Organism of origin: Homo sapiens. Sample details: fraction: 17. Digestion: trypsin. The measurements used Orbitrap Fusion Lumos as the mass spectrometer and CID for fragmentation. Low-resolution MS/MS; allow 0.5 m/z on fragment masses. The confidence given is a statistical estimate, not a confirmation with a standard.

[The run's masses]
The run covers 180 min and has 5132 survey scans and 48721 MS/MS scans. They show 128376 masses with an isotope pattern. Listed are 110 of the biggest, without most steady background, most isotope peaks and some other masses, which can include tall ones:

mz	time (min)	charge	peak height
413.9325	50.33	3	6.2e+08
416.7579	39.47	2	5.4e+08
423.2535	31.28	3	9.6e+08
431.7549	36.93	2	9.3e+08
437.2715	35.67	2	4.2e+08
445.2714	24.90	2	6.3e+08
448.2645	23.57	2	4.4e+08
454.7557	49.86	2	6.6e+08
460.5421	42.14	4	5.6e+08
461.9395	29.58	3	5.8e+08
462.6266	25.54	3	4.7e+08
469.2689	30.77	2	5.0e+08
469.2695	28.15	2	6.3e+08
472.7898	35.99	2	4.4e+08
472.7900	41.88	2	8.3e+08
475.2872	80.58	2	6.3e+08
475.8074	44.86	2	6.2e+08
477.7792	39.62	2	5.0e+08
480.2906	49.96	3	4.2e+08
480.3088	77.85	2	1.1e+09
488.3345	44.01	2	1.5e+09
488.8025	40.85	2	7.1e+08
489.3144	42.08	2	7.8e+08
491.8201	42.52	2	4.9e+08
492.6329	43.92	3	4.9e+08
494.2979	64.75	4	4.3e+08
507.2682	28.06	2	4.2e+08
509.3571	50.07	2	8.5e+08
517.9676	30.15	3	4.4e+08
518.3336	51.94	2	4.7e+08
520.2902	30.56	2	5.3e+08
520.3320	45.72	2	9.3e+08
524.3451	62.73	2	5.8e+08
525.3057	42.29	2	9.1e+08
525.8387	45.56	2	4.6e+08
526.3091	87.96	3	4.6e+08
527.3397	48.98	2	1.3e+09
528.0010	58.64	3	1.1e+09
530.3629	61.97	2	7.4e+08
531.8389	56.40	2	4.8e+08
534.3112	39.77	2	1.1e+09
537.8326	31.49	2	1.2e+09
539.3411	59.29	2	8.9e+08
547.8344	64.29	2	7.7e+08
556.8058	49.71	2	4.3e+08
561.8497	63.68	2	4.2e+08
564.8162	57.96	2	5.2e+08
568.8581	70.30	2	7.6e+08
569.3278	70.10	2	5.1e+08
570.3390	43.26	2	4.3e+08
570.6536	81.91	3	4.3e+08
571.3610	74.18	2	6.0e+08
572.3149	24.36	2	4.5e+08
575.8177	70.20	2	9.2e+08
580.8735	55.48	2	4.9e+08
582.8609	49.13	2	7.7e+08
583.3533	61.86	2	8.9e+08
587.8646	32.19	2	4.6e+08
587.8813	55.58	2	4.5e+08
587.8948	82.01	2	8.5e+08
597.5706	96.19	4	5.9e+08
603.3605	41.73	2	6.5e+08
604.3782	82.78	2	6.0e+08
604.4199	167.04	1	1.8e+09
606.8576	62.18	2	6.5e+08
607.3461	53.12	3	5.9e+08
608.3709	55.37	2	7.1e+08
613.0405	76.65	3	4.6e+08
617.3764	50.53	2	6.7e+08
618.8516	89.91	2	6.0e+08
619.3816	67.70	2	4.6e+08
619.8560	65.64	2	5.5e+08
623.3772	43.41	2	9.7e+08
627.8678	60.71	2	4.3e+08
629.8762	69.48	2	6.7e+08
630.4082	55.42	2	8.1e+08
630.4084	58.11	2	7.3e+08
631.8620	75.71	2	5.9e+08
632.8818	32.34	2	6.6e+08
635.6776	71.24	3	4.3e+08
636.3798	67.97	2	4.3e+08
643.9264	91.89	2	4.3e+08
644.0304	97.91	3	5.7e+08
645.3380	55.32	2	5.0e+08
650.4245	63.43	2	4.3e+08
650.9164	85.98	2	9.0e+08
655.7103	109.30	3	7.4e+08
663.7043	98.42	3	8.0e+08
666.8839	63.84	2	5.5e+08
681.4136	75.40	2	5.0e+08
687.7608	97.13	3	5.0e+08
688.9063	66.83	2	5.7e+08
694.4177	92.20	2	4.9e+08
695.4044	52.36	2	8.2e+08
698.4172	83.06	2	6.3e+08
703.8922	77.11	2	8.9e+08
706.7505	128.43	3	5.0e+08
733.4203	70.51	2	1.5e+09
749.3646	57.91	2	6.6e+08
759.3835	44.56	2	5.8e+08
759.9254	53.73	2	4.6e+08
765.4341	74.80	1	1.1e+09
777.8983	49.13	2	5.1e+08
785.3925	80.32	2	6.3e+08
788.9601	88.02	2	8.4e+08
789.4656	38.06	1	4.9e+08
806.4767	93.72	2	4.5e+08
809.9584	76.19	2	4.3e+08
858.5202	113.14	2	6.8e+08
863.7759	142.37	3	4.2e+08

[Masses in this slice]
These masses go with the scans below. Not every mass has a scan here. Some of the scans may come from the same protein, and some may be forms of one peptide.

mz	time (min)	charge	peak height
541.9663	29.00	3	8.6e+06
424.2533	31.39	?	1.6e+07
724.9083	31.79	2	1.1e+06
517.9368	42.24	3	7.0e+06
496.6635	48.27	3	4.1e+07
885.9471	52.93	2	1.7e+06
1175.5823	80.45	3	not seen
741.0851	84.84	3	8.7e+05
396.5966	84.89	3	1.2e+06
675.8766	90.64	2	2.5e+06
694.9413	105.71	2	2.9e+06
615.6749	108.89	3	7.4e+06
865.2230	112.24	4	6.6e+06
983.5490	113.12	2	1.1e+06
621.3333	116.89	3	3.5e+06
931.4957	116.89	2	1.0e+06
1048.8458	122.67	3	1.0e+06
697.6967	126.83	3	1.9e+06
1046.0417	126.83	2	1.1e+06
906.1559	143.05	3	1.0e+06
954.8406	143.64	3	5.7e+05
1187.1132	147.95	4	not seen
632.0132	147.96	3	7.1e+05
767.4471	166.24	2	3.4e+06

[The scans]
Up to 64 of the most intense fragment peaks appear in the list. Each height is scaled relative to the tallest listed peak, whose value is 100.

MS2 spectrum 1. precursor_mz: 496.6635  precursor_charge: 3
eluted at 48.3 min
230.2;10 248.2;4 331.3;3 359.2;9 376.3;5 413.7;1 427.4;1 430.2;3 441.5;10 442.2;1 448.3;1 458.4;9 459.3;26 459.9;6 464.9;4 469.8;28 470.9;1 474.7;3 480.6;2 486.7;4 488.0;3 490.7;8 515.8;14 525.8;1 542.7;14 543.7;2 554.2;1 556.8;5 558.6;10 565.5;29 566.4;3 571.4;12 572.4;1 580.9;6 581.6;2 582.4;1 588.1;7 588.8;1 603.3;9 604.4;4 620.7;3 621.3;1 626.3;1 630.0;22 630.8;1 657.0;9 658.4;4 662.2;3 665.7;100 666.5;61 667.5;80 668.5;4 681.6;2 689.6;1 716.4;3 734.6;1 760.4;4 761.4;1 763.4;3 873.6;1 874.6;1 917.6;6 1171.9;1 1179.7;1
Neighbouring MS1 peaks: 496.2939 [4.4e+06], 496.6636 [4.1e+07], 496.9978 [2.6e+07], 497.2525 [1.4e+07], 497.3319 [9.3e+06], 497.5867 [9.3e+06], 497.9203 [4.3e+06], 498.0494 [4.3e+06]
Putative peptide: [+229.1629]-EVLPSK[+229.1629]K[+229.1629]
Estimated probability: 0.99
Peak assignments: [(376.3, "y1"), (917.6, "y4"), (459.3, "y4²⁺"), (515.8, "y5²⁺"), (565.5, "y6²⁺"), (359.2, "b1"), (458.4, "b2"), (571.4, "b3"), (668.5, "b4"), (331.3, "a1"), (430.2, "a2"), (490.7, "prec-H2O³⁺"), (572.4, "b3 iso1")]

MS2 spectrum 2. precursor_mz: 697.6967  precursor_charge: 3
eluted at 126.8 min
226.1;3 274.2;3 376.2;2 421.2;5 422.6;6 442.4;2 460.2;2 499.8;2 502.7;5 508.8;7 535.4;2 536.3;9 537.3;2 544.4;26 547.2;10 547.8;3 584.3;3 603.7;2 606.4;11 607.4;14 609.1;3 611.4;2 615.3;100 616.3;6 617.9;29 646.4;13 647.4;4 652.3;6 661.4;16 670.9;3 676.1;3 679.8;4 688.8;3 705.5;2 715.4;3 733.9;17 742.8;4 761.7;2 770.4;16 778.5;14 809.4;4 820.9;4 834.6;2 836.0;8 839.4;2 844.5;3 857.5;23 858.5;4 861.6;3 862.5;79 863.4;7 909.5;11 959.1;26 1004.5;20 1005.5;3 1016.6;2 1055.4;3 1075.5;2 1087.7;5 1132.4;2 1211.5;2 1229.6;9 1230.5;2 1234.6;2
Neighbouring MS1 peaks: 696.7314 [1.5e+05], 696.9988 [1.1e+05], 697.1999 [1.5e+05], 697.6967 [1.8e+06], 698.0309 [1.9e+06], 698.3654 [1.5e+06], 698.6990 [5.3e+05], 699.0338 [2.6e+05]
Putative peptide: [+229.1629]-VAFVSEPGAFSYADFVR
Estimated probability: 0.99
Peak assignments: [(274.2, "y2"), (421.2, "y3"), (536.3, "y4"), (607.4, "y5"), (770.4, "y6"), (857.5, "y7"), (1004.5, "y8"), (502.7, "y8²⁺"), (1075.5, "y9"), (1132.4, "y10"), (1229.6, "y11"), (615.3, "y11²⁺"), (679.8, "y12²⁺"), (547.2, "b3"), (646.4, "b4"), (862.5, "b6"), (1016.6, "b8"), (508.8, "b8²⁺"), (1087.7, "b9"), (544.4, "b9²⁺"), (1234.6, "b10"), (617.9, "b10²⁺"), (661.4, "b11²⁺"), (742.8, "b12²⁺"), (778.5, "b13²⁺"), (836.0, "b14²⁺"), (909.5, "b15²⁺"), (959.1, "b16²⁺"), (606.4, "y11-H2O²⁺"), (715.4, "b5-H2O"), (844.5, "b6-H2O"), (499.8, "b8-H2O²⁺"), (535.4, "b9-H2O²⁺"), (652.3, "b11-H2O²⁺"), (733.9, "b12-H2O²⁺"), (537.3, "y4 iso1"), (647.4, "b4 iso1"), (858.5, "y7 iso1"), (863.4, "b6 iso1"), (1005.5, "y8 iso1"), (1230.5, "y11 iso1")]

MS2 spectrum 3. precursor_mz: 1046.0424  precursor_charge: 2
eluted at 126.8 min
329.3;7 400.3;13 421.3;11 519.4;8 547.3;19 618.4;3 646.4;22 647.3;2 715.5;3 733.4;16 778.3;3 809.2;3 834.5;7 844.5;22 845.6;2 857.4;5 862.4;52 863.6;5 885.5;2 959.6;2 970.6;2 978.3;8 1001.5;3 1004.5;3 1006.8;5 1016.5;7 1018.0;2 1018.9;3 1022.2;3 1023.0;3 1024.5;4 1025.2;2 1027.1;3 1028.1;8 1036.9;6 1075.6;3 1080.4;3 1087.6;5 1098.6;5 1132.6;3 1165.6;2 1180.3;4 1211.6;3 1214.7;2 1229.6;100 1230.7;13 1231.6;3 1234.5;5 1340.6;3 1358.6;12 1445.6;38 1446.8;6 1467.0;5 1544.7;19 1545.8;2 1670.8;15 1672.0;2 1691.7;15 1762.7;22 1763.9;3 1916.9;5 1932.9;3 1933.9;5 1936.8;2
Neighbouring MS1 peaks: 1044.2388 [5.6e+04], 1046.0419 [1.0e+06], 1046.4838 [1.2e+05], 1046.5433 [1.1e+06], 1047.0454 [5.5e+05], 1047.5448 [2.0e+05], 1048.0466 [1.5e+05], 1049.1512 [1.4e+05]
The same neutral mass as scan 2, at another charge and at about the same time. The peaks in common include that scan's b9, b10, y3, y7, y8, y9, y10 and y11.
Putative peptide: [+229.1629]-VAFVSEPGAFSYADFVR
Estimated probability: 0.99
Peak assignments: [(421.3, "y3"), (857.4, "y7"), (1004.5, "y8"), (1075.6, "y9"), (1132.6, "y10"), (1229.6, "y11"), (1358.6, "y12"), (1445.6, "y13"), (1544.7, "y14"), (1691.7, "y15"), (1762.7, "y16"), (329.3, "b1"), (400.3, "b2"), (547.3, "b3"), (646.4, "b4"), (733.4, "b5"), (862.4, "b6"), (959.6, "b7"), (1016.5, "b8"), (1087.6, "b9"), (1234.5, "b10"), (1670.8, "b14"), (1916.9, "b16"), (1211.6, "y11-H2O"), (1340.6, "y12-H2O"), (715.5, "b5-H2O"), (844.5, "b6-H2O"), (519.4, "a3"), (618.4, "a4"), (834.5, "a6"), (647.3, "b4 iso1"), (845.6, "b6-H2O iso1"), (863.6, "b6 iso1"), (1230.7, "y11 iso1"), (1446.8, "y13 iso1"), (1545.8, "y14 iso1"), (1763.9, "y16 iso1")]

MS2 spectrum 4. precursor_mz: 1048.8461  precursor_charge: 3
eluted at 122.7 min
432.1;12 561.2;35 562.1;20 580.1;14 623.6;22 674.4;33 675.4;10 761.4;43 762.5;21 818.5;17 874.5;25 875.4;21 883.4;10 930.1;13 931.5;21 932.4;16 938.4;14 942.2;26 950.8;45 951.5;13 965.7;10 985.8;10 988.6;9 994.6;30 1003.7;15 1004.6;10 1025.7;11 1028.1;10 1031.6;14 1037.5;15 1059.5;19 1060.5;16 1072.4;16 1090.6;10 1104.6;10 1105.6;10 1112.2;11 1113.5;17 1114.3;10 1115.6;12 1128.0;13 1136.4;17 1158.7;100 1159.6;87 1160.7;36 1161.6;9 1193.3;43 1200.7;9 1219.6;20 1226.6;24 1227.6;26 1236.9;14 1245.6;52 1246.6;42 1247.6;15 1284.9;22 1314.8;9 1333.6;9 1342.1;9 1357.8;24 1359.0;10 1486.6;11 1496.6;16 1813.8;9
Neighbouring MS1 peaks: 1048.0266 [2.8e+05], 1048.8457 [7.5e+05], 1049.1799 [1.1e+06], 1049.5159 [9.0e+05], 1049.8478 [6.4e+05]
Putative peptide: [+229.1629]-LEDC[+57.0215]ALQVSPSGYYLDTELSLEEQR
Estimated probability: 0.99
Peak assignments: [(432.1, "y3"), (561.2, "y4"), (674.4, "y5"), (761.4, "y6"), (874.5, "y7"), (1003.7, "y8"), (1104.6, "y9"), (1219.6, "y10"), (950.8, "y16²⁺"), (818.5, "b5"), (931.5, "b6"), (1059.5, "b7"), (1158.7, "b8"), (1245.6, "b9"), (1136.4, "b18²⁺"), (675.4, "y5 iso1"), (762.5, "y6 iso1"), (1004.6, "y8 iso1"), (1159.6, "b8 iso1"), (1246.6, "b9 iso1")]

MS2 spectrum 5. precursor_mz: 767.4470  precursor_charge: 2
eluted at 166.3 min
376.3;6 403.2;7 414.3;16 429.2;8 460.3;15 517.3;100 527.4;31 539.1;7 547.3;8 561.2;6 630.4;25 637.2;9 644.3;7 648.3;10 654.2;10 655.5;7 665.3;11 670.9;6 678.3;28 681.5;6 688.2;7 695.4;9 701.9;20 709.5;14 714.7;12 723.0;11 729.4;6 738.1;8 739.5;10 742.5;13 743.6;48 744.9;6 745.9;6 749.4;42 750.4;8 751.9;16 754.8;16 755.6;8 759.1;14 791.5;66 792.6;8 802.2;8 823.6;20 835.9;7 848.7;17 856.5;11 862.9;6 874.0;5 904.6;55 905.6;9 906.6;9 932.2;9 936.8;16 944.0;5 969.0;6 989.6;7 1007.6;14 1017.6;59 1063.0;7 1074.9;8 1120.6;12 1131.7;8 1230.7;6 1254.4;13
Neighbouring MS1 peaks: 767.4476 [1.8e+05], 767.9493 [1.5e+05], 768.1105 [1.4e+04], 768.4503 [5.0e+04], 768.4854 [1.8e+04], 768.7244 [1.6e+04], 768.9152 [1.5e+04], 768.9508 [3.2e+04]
Putative peptide: [+229.1629]-AILC[+47.9847]LLLGGVER
Estimated probability: 0.90
Peak assignments: [(403.2, "y3"), (460.3, "y4"), (517.3, "y5"), (630.4, "y6"), (743.6, "y7"), (856.5, "y8"), (1007.6, "y9"), (1120.6, "y10"), (414.3, "b2"), (527.4, "b3"), (678.3, "b4"), (791.5, "b5"), (904.6, "b6"), (1017.6, "b7"), (1131.7, "b9"), (1230.7, "b10"), (989.6, "y9-H2O"), (792.6, "b5 iso1"), (905.6, "b6 iso1")]

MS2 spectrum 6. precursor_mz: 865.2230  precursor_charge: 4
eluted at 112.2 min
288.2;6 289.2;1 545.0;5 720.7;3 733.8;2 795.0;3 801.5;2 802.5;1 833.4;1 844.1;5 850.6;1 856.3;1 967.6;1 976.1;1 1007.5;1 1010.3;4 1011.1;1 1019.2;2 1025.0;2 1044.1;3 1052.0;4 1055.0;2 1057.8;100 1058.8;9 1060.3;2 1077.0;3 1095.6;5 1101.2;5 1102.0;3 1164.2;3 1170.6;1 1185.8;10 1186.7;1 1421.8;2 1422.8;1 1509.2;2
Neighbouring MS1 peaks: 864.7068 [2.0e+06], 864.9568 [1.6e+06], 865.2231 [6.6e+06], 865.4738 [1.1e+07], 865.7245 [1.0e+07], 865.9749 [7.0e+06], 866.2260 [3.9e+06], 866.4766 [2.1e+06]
Putative peptide: [+229.1629]-VVTVSEYYLRPVSQQEFDK[+229.1629]NTLDLR
Estimated probability: 0.90
Peak assignments: [(288.2, "y2"), (545.0, "y7²⁺"), (1010.3, "y15²⁺"), (1044.1, "y24³⁺"), (1007.5, "b7"), (1170.6, "b8"), (720.7, "b10²⁺"), (1057.8, "b23³⁺"), (1095.6, "b24³⁺"), (1185.8, "b18²⁺ or y8-H2O")]

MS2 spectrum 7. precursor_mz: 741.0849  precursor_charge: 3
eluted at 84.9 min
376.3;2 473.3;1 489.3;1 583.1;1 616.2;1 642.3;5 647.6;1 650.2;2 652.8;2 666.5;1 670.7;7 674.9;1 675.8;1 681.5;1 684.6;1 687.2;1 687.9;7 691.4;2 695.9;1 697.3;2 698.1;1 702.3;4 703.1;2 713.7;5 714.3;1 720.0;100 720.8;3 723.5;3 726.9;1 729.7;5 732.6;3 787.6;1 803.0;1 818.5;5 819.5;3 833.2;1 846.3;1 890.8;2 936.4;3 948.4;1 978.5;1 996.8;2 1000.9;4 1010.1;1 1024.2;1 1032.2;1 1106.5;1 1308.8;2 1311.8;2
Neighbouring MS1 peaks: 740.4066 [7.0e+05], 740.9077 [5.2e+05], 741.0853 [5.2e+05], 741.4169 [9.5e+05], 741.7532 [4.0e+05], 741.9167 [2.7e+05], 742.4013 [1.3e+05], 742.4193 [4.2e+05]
Putative peptide: [+229.1629]-GAVFVDK[+229.1629]ENLTM[+15.9949]PGLR
Estimated probability: 0.90
Peak assignments: [(702.3, "y10²⁺"), (818.5, "b6"), (890.8, "b12²⁺"), (819.5, "b6 iso1")]

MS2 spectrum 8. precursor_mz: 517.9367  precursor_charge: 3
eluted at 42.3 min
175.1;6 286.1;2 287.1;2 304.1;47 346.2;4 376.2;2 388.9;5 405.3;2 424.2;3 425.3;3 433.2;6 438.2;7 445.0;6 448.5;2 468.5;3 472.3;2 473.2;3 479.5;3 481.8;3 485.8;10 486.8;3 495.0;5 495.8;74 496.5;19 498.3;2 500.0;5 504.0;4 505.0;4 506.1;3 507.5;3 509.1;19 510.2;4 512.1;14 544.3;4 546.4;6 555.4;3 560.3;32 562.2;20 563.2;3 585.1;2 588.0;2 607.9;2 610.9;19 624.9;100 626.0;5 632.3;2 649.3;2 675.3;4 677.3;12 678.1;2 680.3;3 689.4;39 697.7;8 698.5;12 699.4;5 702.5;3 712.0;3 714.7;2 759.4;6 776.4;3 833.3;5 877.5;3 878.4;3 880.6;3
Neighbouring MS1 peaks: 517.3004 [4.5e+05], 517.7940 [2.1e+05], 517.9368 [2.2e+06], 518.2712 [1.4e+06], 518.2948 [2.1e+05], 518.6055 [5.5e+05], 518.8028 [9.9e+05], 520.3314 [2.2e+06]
Putative peptide: [+229.1629]-RVSFGVDEEER
Estimated probability: 0.99
Peak assignments: [(175.1, "y1"), (304.1, "y2"), (433.2, "y3"), (562.2, "y4"), (677.3, "y5"), (833.3, "y7"), (495.8, "b7²⁺"), (560.3, "b8²⁺"), (624.9, "b9²⁺"), (689.4, "b10²⁺"), (555.4, "b3-NH3"), (512.1, "prec-H2O³⁺"), (563.2, "y4 iso1"), (678.1, "y5 iso1")]

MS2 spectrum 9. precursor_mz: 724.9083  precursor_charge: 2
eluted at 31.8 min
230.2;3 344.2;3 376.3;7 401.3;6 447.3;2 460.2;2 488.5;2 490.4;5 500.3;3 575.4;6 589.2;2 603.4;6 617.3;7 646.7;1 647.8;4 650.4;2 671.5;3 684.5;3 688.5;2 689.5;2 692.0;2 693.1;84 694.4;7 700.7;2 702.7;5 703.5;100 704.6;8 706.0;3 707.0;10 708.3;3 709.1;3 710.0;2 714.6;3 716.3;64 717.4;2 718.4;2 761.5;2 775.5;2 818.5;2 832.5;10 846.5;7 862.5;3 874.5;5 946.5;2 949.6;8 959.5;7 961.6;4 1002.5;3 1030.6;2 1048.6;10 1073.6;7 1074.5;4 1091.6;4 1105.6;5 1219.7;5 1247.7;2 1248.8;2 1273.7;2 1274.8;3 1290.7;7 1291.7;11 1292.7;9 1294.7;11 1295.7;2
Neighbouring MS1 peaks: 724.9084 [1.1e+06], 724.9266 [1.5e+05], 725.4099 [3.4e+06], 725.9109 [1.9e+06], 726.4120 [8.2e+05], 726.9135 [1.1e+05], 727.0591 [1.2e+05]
Putative peptide: [+229.1629]-NGSETQLNK[+229.1629]
Estimated probability: 0.99
Peak assignments: [(376.3, "y1"), (490.4, "y2"), (603.4, "y3"), (832.5, "y5"), (961.6, "y6"), (1048.6, "y7"), (1105.6, "y8"), (344.2, "b1"), (401.3, "b2"), (617.3, "b4"), (846.5, "b6"), (959.5, "b7"), (1073.6, "b8"), (1030.6, "y7-H2O"), (818.5, "a6"), (716.3, "prec-H2O²⁺"), (1074.5, "b8 iso1")]

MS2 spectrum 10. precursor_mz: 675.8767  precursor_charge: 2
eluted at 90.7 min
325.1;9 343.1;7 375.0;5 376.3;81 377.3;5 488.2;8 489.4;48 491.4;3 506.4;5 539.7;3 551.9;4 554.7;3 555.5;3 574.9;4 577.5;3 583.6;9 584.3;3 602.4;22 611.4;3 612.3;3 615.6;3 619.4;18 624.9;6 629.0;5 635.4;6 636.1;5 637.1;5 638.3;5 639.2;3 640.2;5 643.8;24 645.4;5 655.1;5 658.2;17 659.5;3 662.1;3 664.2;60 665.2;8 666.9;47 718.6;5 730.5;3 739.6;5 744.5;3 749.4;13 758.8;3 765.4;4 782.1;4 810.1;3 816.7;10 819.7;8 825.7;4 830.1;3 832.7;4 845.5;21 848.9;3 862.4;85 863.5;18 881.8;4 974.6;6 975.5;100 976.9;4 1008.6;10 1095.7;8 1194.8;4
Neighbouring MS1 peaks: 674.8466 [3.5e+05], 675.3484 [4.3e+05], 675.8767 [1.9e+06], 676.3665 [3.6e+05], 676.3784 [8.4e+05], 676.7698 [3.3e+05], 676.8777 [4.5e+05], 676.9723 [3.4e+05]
Putative peptide: [+42.0106]-AAASYDQLLK[+229.1629]
Estimated probability: 0.99
Peak assignments: [(376.3, "y1"), (489.4, "y2"), (602.4, "y3"), (730.5, "y4"), (845.5, "y5"), (1008.6, "y6"), (1095.7, "y7"), (619.4, "y9²⁺"), (749.4, "b7"), (862.4, "b8"), (975.5, "b9"), (325.1, "b4-H2O"), (488.2, "b5-H2O"), (666.9, "prec-H2O²⁺"), (377.3, "y1 iso1"), (863.5, "b8 iso1")]

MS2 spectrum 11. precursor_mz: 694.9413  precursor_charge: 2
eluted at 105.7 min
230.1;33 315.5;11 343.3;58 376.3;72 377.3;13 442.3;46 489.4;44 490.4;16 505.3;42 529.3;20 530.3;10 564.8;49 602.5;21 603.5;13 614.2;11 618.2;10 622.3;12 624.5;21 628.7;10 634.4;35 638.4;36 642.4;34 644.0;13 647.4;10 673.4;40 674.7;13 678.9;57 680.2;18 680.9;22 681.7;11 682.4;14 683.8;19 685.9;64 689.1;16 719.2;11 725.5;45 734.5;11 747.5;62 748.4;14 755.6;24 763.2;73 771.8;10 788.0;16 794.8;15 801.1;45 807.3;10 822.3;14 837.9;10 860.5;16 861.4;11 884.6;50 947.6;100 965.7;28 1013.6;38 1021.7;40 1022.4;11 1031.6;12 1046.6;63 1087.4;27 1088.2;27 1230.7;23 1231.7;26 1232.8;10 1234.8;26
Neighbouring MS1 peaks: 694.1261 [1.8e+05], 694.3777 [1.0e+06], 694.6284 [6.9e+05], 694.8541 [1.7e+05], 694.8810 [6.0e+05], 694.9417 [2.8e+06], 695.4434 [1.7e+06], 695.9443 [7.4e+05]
Putative peptide: [+229.1629]-LVSILEEK[+229.1629]
Estimated probability: 0.99
Peak assignments: [(376.3, "y1"), (505.3, "y2"), (634.4, "y3"), (747.5, "y4"), (860.5, "y5"), (947.6, "y6"), (1046.6, "y7"), (343.3, "b1"), (442.3, "b2"), (529.3, "b3"), (642.4, "b4"), (755.6, "b5"), (884.6, "b6"), (1013.6, "b7"), (624.5, "b4-H2O"), (685.9, "prec-H2O²⁺"), (377.3, "y1 iso1"), (748.4, "y4 iso1"), (861.4, "y5 iso1")]

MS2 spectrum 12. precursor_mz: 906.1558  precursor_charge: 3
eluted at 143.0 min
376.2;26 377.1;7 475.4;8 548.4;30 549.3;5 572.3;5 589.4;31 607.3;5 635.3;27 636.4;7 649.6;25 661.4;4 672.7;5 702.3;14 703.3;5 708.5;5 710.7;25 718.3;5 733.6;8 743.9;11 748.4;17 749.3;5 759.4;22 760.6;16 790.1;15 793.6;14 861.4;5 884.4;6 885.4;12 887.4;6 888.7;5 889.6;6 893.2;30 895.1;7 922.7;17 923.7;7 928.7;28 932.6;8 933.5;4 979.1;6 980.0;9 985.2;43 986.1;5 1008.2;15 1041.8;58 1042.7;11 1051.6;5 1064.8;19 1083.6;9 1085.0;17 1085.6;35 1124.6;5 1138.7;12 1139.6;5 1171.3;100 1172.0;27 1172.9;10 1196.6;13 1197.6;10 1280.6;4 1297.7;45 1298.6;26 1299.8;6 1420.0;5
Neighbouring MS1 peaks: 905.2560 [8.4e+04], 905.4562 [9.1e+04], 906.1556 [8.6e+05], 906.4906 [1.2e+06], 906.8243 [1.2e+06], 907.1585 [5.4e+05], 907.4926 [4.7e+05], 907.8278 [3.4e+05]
Putative peptide: [+229.1629]-YTLTMEDLTPALSEYGINVK[+229.1629]
Estimated probability: 0.99
Peak assignments: [(376.2, "y1"), (475.4, "y2"), (589.4, "y3"), (759.4, "y5"), (1051.6, "y7"), (1138.7, "y8"), (710.7, "y11²⁺"), (607.3, "b3"), (708.5, "b4"), (1083.6, "b7"), (1196.6, "b8"), (1297.7, "b9"), (790.1, "b12²⁺"), (980.0, "b15²⁺"), (1008.2, "b16²⁺"), (1064.8, "b17²⁺"), (1171.3, "b19²⁺"), (572.3, "y3-NH3"), (377.1, "y1 iso1"), (1139.6, "y8 iso1"), (1197.6, "b8 iso1"), (1298.6, "b9 iso1")]

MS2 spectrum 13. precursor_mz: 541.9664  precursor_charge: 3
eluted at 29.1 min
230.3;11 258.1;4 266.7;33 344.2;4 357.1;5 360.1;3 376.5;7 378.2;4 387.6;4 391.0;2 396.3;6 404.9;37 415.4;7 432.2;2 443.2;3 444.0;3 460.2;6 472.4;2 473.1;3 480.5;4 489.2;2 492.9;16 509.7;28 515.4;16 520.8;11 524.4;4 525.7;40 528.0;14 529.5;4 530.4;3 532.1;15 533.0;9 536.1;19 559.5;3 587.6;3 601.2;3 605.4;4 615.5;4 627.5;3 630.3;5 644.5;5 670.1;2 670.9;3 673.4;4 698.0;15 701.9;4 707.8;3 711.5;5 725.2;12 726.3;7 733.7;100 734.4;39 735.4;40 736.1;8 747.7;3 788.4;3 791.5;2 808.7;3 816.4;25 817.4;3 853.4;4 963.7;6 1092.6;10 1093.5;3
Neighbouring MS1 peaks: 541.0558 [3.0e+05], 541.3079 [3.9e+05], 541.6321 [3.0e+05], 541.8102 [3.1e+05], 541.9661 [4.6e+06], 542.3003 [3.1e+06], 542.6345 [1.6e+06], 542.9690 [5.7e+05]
Putative peptide: [+229.1629]-GGAQSGEFEK[+229.1629]R
Estimated probability: 0.98
Peak assignments: [(266.7, "y2²⁺"), (808.7, "y4"), (404.9, "y4²⁺"), (605.4, "y8²⁺"), (415.4, "b3"), (630.3, "b5"), (816.4, "b7"), (963.7, "b8"), (1092.6, "b9"), (644.5, "y3-NH3"), (515.4, "y2-NH3 or a4"), (536.1, "prec-H2O³⁺"), (817.4, "b7 iso1"), (1093.5, "b9 iso1")]

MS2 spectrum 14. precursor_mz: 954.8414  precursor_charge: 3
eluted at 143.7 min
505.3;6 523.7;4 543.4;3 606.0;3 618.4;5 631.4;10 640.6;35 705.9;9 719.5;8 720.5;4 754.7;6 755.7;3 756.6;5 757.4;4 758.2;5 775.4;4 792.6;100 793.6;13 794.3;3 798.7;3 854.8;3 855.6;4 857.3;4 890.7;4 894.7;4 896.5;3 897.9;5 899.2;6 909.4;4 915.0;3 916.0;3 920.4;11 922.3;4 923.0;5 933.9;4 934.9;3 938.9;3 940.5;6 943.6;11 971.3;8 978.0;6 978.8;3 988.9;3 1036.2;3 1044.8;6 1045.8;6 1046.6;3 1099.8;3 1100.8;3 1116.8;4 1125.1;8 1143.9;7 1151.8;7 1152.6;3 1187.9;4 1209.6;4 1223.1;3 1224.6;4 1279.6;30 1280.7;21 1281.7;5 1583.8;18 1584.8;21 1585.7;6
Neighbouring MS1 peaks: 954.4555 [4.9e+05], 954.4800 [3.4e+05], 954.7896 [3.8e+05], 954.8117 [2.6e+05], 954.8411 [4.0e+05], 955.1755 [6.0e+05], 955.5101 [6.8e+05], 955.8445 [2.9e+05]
Putative peptide: unassigned

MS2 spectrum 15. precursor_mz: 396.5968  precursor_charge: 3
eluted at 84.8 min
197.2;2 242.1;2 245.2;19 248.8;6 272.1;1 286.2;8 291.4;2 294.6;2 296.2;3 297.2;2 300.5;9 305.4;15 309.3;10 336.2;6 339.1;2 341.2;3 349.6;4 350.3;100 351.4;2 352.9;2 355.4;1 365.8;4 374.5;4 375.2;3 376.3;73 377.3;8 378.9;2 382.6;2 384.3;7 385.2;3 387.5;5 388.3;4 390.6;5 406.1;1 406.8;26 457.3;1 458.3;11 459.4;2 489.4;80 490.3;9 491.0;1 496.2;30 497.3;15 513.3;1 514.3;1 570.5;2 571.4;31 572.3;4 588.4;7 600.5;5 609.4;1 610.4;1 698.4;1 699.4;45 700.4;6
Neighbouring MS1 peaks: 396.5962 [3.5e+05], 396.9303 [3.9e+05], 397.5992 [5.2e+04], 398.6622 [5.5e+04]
Putative peptide: [+229.1629]-DLLGALK[+229.1629]
Estimated probability: 0.35
Runners-up: [+229.1629]-DILGALK[+229.1629] - 0.35; [+229.1629]-LLDGALK[+229.1629] - 0.15
Peak assignments (best match): [(376.3, "y1"), (489.4, "y2"), (245.2, "y2²⁺"), (309.3, "y4²⁺"), (365.8, "y5²⁺"), (458.3, "b2"), (571.4, "b3"), (286.2, "b3²⁺"), (699.4, "b5"), (350.3, "b5²⁺"), (406.8, "b6²⁺"), (341.2, "b5-H2O²⁺"), (377.3, "y1 iso1"), (459.4, "b2 iso1"), (490.3, "y2 iso1"), (572.3, "b3 iso1"), (700.4, "b5 iso1")]

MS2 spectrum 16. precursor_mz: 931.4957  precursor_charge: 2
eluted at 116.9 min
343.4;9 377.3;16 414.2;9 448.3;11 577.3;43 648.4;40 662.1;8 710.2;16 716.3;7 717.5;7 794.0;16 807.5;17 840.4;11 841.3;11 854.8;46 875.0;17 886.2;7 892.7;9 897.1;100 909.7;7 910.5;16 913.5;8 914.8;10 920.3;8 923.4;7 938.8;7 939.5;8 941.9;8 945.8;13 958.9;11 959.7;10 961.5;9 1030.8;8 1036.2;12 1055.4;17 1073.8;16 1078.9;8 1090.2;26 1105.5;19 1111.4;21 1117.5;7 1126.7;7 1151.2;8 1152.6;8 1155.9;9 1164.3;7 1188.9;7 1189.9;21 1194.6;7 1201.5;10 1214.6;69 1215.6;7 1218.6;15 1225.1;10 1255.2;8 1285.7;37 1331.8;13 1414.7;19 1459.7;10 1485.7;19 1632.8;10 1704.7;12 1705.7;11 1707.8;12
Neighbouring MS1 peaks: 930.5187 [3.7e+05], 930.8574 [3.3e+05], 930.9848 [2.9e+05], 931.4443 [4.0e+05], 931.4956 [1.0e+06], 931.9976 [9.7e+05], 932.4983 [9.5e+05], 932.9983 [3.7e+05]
Putative peptide: [+229.1629]-FAEAPSC[+57.0215]LIIQMPR
Estimated probability: 0.99
Peak assignments: [(1117.5, "y9"), (1214.6, "y10"), (1285.7, "y11"), (1414.7, "y12"), (1485.7, "y13"), (377.3, "b1"), (448.3, "b2"), (577.3, "b3"), (648.4, "b4"), (1105.5, "b8"), (1218.6, "b9"), (1331.8, "b10"), (1459.7, "b11"), (717.5, "a5"), (1215.6, "y10 iso1")]

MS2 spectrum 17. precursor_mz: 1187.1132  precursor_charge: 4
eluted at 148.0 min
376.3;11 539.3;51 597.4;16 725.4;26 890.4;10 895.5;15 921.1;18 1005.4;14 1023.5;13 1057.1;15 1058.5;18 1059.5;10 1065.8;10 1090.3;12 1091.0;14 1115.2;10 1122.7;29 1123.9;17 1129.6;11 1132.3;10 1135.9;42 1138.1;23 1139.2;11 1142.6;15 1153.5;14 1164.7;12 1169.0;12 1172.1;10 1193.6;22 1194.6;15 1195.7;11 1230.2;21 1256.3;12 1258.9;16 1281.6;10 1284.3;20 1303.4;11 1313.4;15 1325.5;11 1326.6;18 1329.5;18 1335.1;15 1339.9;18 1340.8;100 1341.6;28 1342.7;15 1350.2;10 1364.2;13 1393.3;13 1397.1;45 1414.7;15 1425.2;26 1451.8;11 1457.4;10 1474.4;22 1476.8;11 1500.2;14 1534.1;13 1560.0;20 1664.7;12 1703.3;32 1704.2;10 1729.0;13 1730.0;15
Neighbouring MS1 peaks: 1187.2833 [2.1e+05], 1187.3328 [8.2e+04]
Putative peptide: [+229.1629]-YSDLTTLVAFPSSSVYPTK[+229.1629]DEENN[+0.9840]PLETEYGLSVYK[+229.1629]
Estimated probability: 0.30
Runners-up: [+229.1629]-YSDLTTLVAFPSSSVYPTK[+229.1629]DEEN[+0.9840]NPLETEYGLSVYK[+229.1629] - 0.30; [+229.1629]-YSDLTTLVAFPSSSVYPTK[+229.1629]DEENNPLETEYGLSVYK[+229.1629] with an M+1 precursor - 0.20
Peak assignments (best match): [(376.3, "y1"), (539.3, "y2"), (725.4, "y4"), (895.5, "y6"), (1058.5, "y7"), (1393.3, "y20²⁺"), (1703.3, "y26²⁺"), (1135.9, "y26³⁺"), (1023.5, "b7"), (1122.7, "b8"), (1193.6, "b9"), (1340.8, "b10"), (1258.9, "b19²⁺"), (1560.0, "b24²⁺"), (1664.7, "b26²⁺"), (1059.5, "y7 iso1"), (1123.9, "b8 iso1"), (1194.6, "b9 iso1")]

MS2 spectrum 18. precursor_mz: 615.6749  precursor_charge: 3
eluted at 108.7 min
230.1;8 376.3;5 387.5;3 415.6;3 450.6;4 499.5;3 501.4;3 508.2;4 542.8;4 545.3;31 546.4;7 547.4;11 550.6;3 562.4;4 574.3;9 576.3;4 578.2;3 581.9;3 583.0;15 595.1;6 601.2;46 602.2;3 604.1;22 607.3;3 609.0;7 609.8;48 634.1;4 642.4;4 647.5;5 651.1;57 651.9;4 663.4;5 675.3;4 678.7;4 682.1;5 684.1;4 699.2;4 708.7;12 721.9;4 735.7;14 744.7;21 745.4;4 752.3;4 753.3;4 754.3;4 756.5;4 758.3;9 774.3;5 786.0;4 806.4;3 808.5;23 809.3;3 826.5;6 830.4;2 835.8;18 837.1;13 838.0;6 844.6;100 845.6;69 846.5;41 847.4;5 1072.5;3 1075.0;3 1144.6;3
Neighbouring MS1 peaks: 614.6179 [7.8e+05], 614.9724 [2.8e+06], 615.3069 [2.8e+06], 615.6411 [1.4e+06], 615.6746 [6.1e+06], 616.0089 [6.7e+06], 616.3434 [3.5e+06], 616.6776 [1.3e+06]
Putative peptide: no peptide assigned

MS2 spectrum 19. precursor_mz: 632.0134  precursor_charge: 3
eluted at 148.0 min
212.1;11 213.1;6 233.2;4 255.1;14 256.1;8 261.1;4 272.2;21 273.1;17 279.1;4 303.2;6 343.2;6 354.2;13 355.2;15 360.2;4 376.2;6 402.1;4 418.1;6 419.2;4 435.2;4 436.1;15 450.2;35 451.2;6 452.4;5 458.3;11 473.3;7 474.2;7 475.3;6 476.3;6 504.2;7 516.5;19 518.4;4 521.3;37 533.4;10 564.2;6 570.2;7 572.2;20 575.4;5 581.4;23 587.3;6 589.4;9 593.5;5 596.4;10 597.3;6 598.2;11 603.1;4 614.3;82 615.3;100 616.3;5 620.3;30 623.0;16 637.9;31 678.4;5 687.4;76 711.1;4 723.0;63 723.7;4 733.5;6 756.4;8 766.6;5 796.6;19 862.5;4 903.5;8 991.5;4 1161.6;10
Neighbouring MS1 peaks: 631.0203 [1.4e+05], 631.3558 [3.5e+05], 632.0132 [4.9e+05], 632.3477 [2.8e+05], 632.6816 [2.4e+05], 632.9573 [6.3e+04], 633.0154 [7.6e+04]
Putative peptide: [+229.1629]-LLNN[+0.9840]AFEELVAFQR
Estimated probability: 0.70
Runners-up: [+229.1629]-LLN[+0.9840]NAFEELVAFQR - 0.25
These differ only in where the modification sits.
Peak assignments (best match): [(303.2, "y2"), (450.2, "y3"), (521.3, "y4"), (261.1, "y4²⁺"), (620.3, "y5"), (733.5, "y6"), (862.5, "y7"), (991.5, "y8"), (343.2, "b1"), (756.4, "b5"), (903.5, "b6"), (1161.6, "b8"), (581.4, "b8²⁺"), (637.9, "b9²⁺"), (687.4, "b10²⁺"), (723.0, "b11²⁺"), (796.6, "b12²⁺"), (596.4, "y10-H2O²⁺"), (678.4, "b10-H2O²⁺"), (451.2, "y3 iso1")]

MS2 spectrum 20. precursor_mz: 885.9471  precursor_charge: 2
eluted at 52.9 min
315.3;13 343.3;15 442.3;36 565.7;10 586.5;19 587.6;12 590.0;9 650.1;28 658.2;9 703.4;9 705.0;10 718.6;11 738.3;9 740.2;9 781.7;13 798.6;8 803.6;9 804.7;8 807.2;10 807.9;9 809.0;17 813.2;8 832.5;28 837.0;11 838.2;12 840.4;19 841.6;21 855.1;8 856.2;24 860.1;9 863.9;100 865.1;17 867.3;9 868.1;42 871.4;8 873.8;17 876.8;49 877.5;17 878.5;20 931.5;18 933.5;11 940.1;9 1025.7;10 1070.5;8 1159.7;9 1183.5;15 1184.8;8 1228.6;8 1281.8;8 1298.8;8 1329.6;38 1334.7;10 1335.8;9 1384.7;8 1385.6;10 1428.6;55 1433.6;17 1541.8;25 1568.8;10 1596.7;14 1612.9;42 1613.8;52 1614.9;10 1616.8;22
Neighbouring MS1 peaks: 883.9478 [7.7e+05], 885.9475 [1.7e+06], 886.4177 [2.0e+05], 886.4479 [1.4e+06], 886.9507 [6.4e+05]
Putative peptide: unidentified

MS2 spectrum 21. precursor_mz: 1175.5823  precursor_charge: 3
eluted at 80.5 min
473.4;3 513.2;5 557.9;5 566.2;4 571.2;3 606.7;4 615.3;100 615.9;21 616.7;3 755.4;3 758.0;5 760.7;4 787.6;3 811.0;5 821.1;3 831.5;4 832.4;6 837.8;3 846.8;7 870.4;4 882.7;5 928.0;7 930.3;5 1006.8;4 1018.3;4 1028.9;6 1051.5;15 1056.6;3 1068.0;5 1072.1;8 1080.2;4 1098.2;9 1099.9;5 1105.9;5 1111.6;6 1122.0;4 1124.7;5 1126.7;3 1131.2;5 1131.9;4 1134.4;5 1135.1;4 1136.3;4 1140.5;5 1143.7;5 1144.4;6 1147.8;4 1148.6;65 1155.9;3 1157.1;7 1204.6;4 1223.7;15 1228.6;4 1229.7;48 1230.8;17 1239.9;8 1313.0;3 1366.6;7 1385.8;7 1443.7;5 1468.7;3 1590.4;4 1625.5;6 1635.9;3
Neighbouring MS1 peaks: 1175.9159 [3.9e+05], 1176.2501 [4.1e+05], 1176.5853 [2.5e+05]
Putative peptide: [+229.1629]-GGAVGGEK[+229.1629]DPPPPGTQGVVYFADDDNTYSR
Estimated probability: 0.90
Peak assignments: [(755.4, "y6"), (870.4, "y7"), (1366.6, "y11"), (1051.5, "y19²⁺"), (1099.9, "y20²⁺"), (1148.6, "y21²⁺"), (571.2, "b5"), (1229.7, "b9"), (615.3, "b9²⁺"), (1385.8, "b24²⁺"), (1230.8, "b9 iso1")]

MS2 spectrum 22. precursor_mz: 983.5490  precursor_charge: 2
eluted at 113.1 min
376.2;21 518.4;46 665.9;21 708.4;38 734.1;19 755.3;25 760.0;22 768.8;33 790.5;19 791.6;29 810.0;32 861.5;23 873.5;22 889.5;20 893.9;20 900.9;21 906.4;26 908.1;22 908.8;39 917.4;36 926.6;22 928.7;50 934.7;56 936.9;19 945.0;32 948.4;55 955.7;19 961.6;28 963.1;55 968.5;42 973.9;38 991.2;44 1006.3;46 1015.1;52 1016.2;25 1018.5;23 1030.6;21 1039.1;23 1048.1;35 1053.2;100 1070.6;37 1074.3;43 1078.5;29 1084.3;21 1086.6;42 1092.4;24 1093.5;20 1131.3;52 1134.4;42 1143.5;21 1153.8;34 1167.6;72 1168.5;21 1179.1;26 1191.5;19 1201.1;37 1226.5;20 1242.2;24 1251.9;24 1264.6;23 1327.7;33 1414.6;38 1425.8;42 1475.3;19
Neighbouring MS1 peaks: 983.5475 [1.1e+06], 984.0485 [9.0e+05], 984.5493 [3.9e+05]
Putative peptide: none found

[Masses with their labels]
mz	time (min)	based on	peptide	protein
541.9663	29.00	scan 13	[+229.1629]-GGAQSGEFEK[+229.1629]R	APC
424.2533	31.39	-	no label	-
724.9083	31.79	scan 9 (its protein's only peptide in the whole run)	[+229.1629]-NGSETQLNK[+229.1629]	MADD (rests on one peptide)
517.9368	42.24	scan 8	[+229.1629]-RVSFGVDEEER	CHCHD6
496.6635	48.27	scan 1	[+229.1629]-EVLPSK[+229.1629]K[+229.1629]	FHOD1
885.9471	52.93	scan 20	no label	-
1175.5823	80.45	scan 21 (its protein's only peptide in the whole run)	[+229.1629]-GGAVGGEK[+229.1629]DPPPPGTQGVVYFADDDNTYSR	B3GAT3 (rests on one peptide)
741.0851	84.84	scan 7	[+229.1629]-GAVFVDK[+229.1629]ENLTM[+15.9949]PGLR	TRAPPC12
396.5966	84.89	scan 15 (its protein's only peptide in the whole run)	[+229.1629]-DLLGALK[+229.1629] (only a guess)	FEM1C (or a close relative), if the peptide is right (rests on one peptide)
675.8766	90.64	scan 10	[+42.0106]-AAASYDQLLK[+229.1629]	APC
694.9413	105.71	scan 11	[+229.1629]-LVSILEEK[+229.1629]	FHOD1
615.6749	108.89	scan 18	no label	-
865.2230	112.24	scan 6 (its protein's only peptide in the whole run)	[+229.1629]-VVTVSEYYLRPVSQQEFDK[+229.1629]NTLDLR	GPKOW (rests on one peptide)
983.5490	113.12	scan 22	no label	-
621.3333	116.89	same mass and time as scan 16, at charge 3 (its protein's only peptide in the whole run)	[+229.1629]-FAEAPSC[+57.0215]LIIQMPR	CYLD (rests on one peptide)
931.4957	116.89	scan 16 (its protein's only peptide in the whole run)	[+229.1629]-FAEAPSC[+57.0215]LIIQMPR	CYLD (rests on one peptide)
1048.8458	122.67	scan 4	[+229.1629]-LEDC[+57.0215]ALQVSPSGYYLDTELSLEEQR	FHOD1
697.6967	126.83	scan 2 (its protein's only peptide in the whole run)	[+229.1629]-VAFVSEPGAFSYADFVR	JMJD4 (rests on one peptide)
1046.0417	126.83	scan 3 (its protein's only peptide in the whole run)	[+229.1629]-VAFVSEPGAFSYADFVR	JMJD4 (rests on one peptide)
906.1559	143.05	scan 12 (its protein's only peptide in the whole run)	[+229.1629]-YTLTMEDLTPALSEYGINVK[+229.1629]	TAF10 (rests on one peptide)
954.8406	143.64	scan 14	no label	-
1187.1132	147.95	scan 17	[+229.1629]-YSDLTTLVAFPSSSVYPTK[+229.1629]DEENN[+0.9840]PLETEYGLSVYK[+229.1629] (modification uncertain)	MCM3
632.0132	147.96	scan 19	[+229.1629]-LLNN[+0.9840]AFEELVAFQR (site uncertain)	MCM3
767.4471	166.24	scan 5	[+229.1629]-AILC[+47.9847]LLLGGVER	MCM3

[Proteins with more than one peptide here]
- Scans 1, 4 and 11: 3 peptides of FH1/FH2 domain-containing protein 1 (FHOD1, Q9Y613). These scans cover residues 68-92, 259-266 and 677-683 of its 1164 residues.
- Scans 5, 17 and 19: 3 peptides of DNA replication licensing factor MCM3 (MCM3, P25205). These scans cover residues 65-78, 159-194 and 316-327 of its 808 residues.
- Scans 10 and 13: 2 peptides of Adenomatous polyposis coli protein (APC, P25054). These scans cover residues 2-11 and 1677-1687 of its 2843 residues.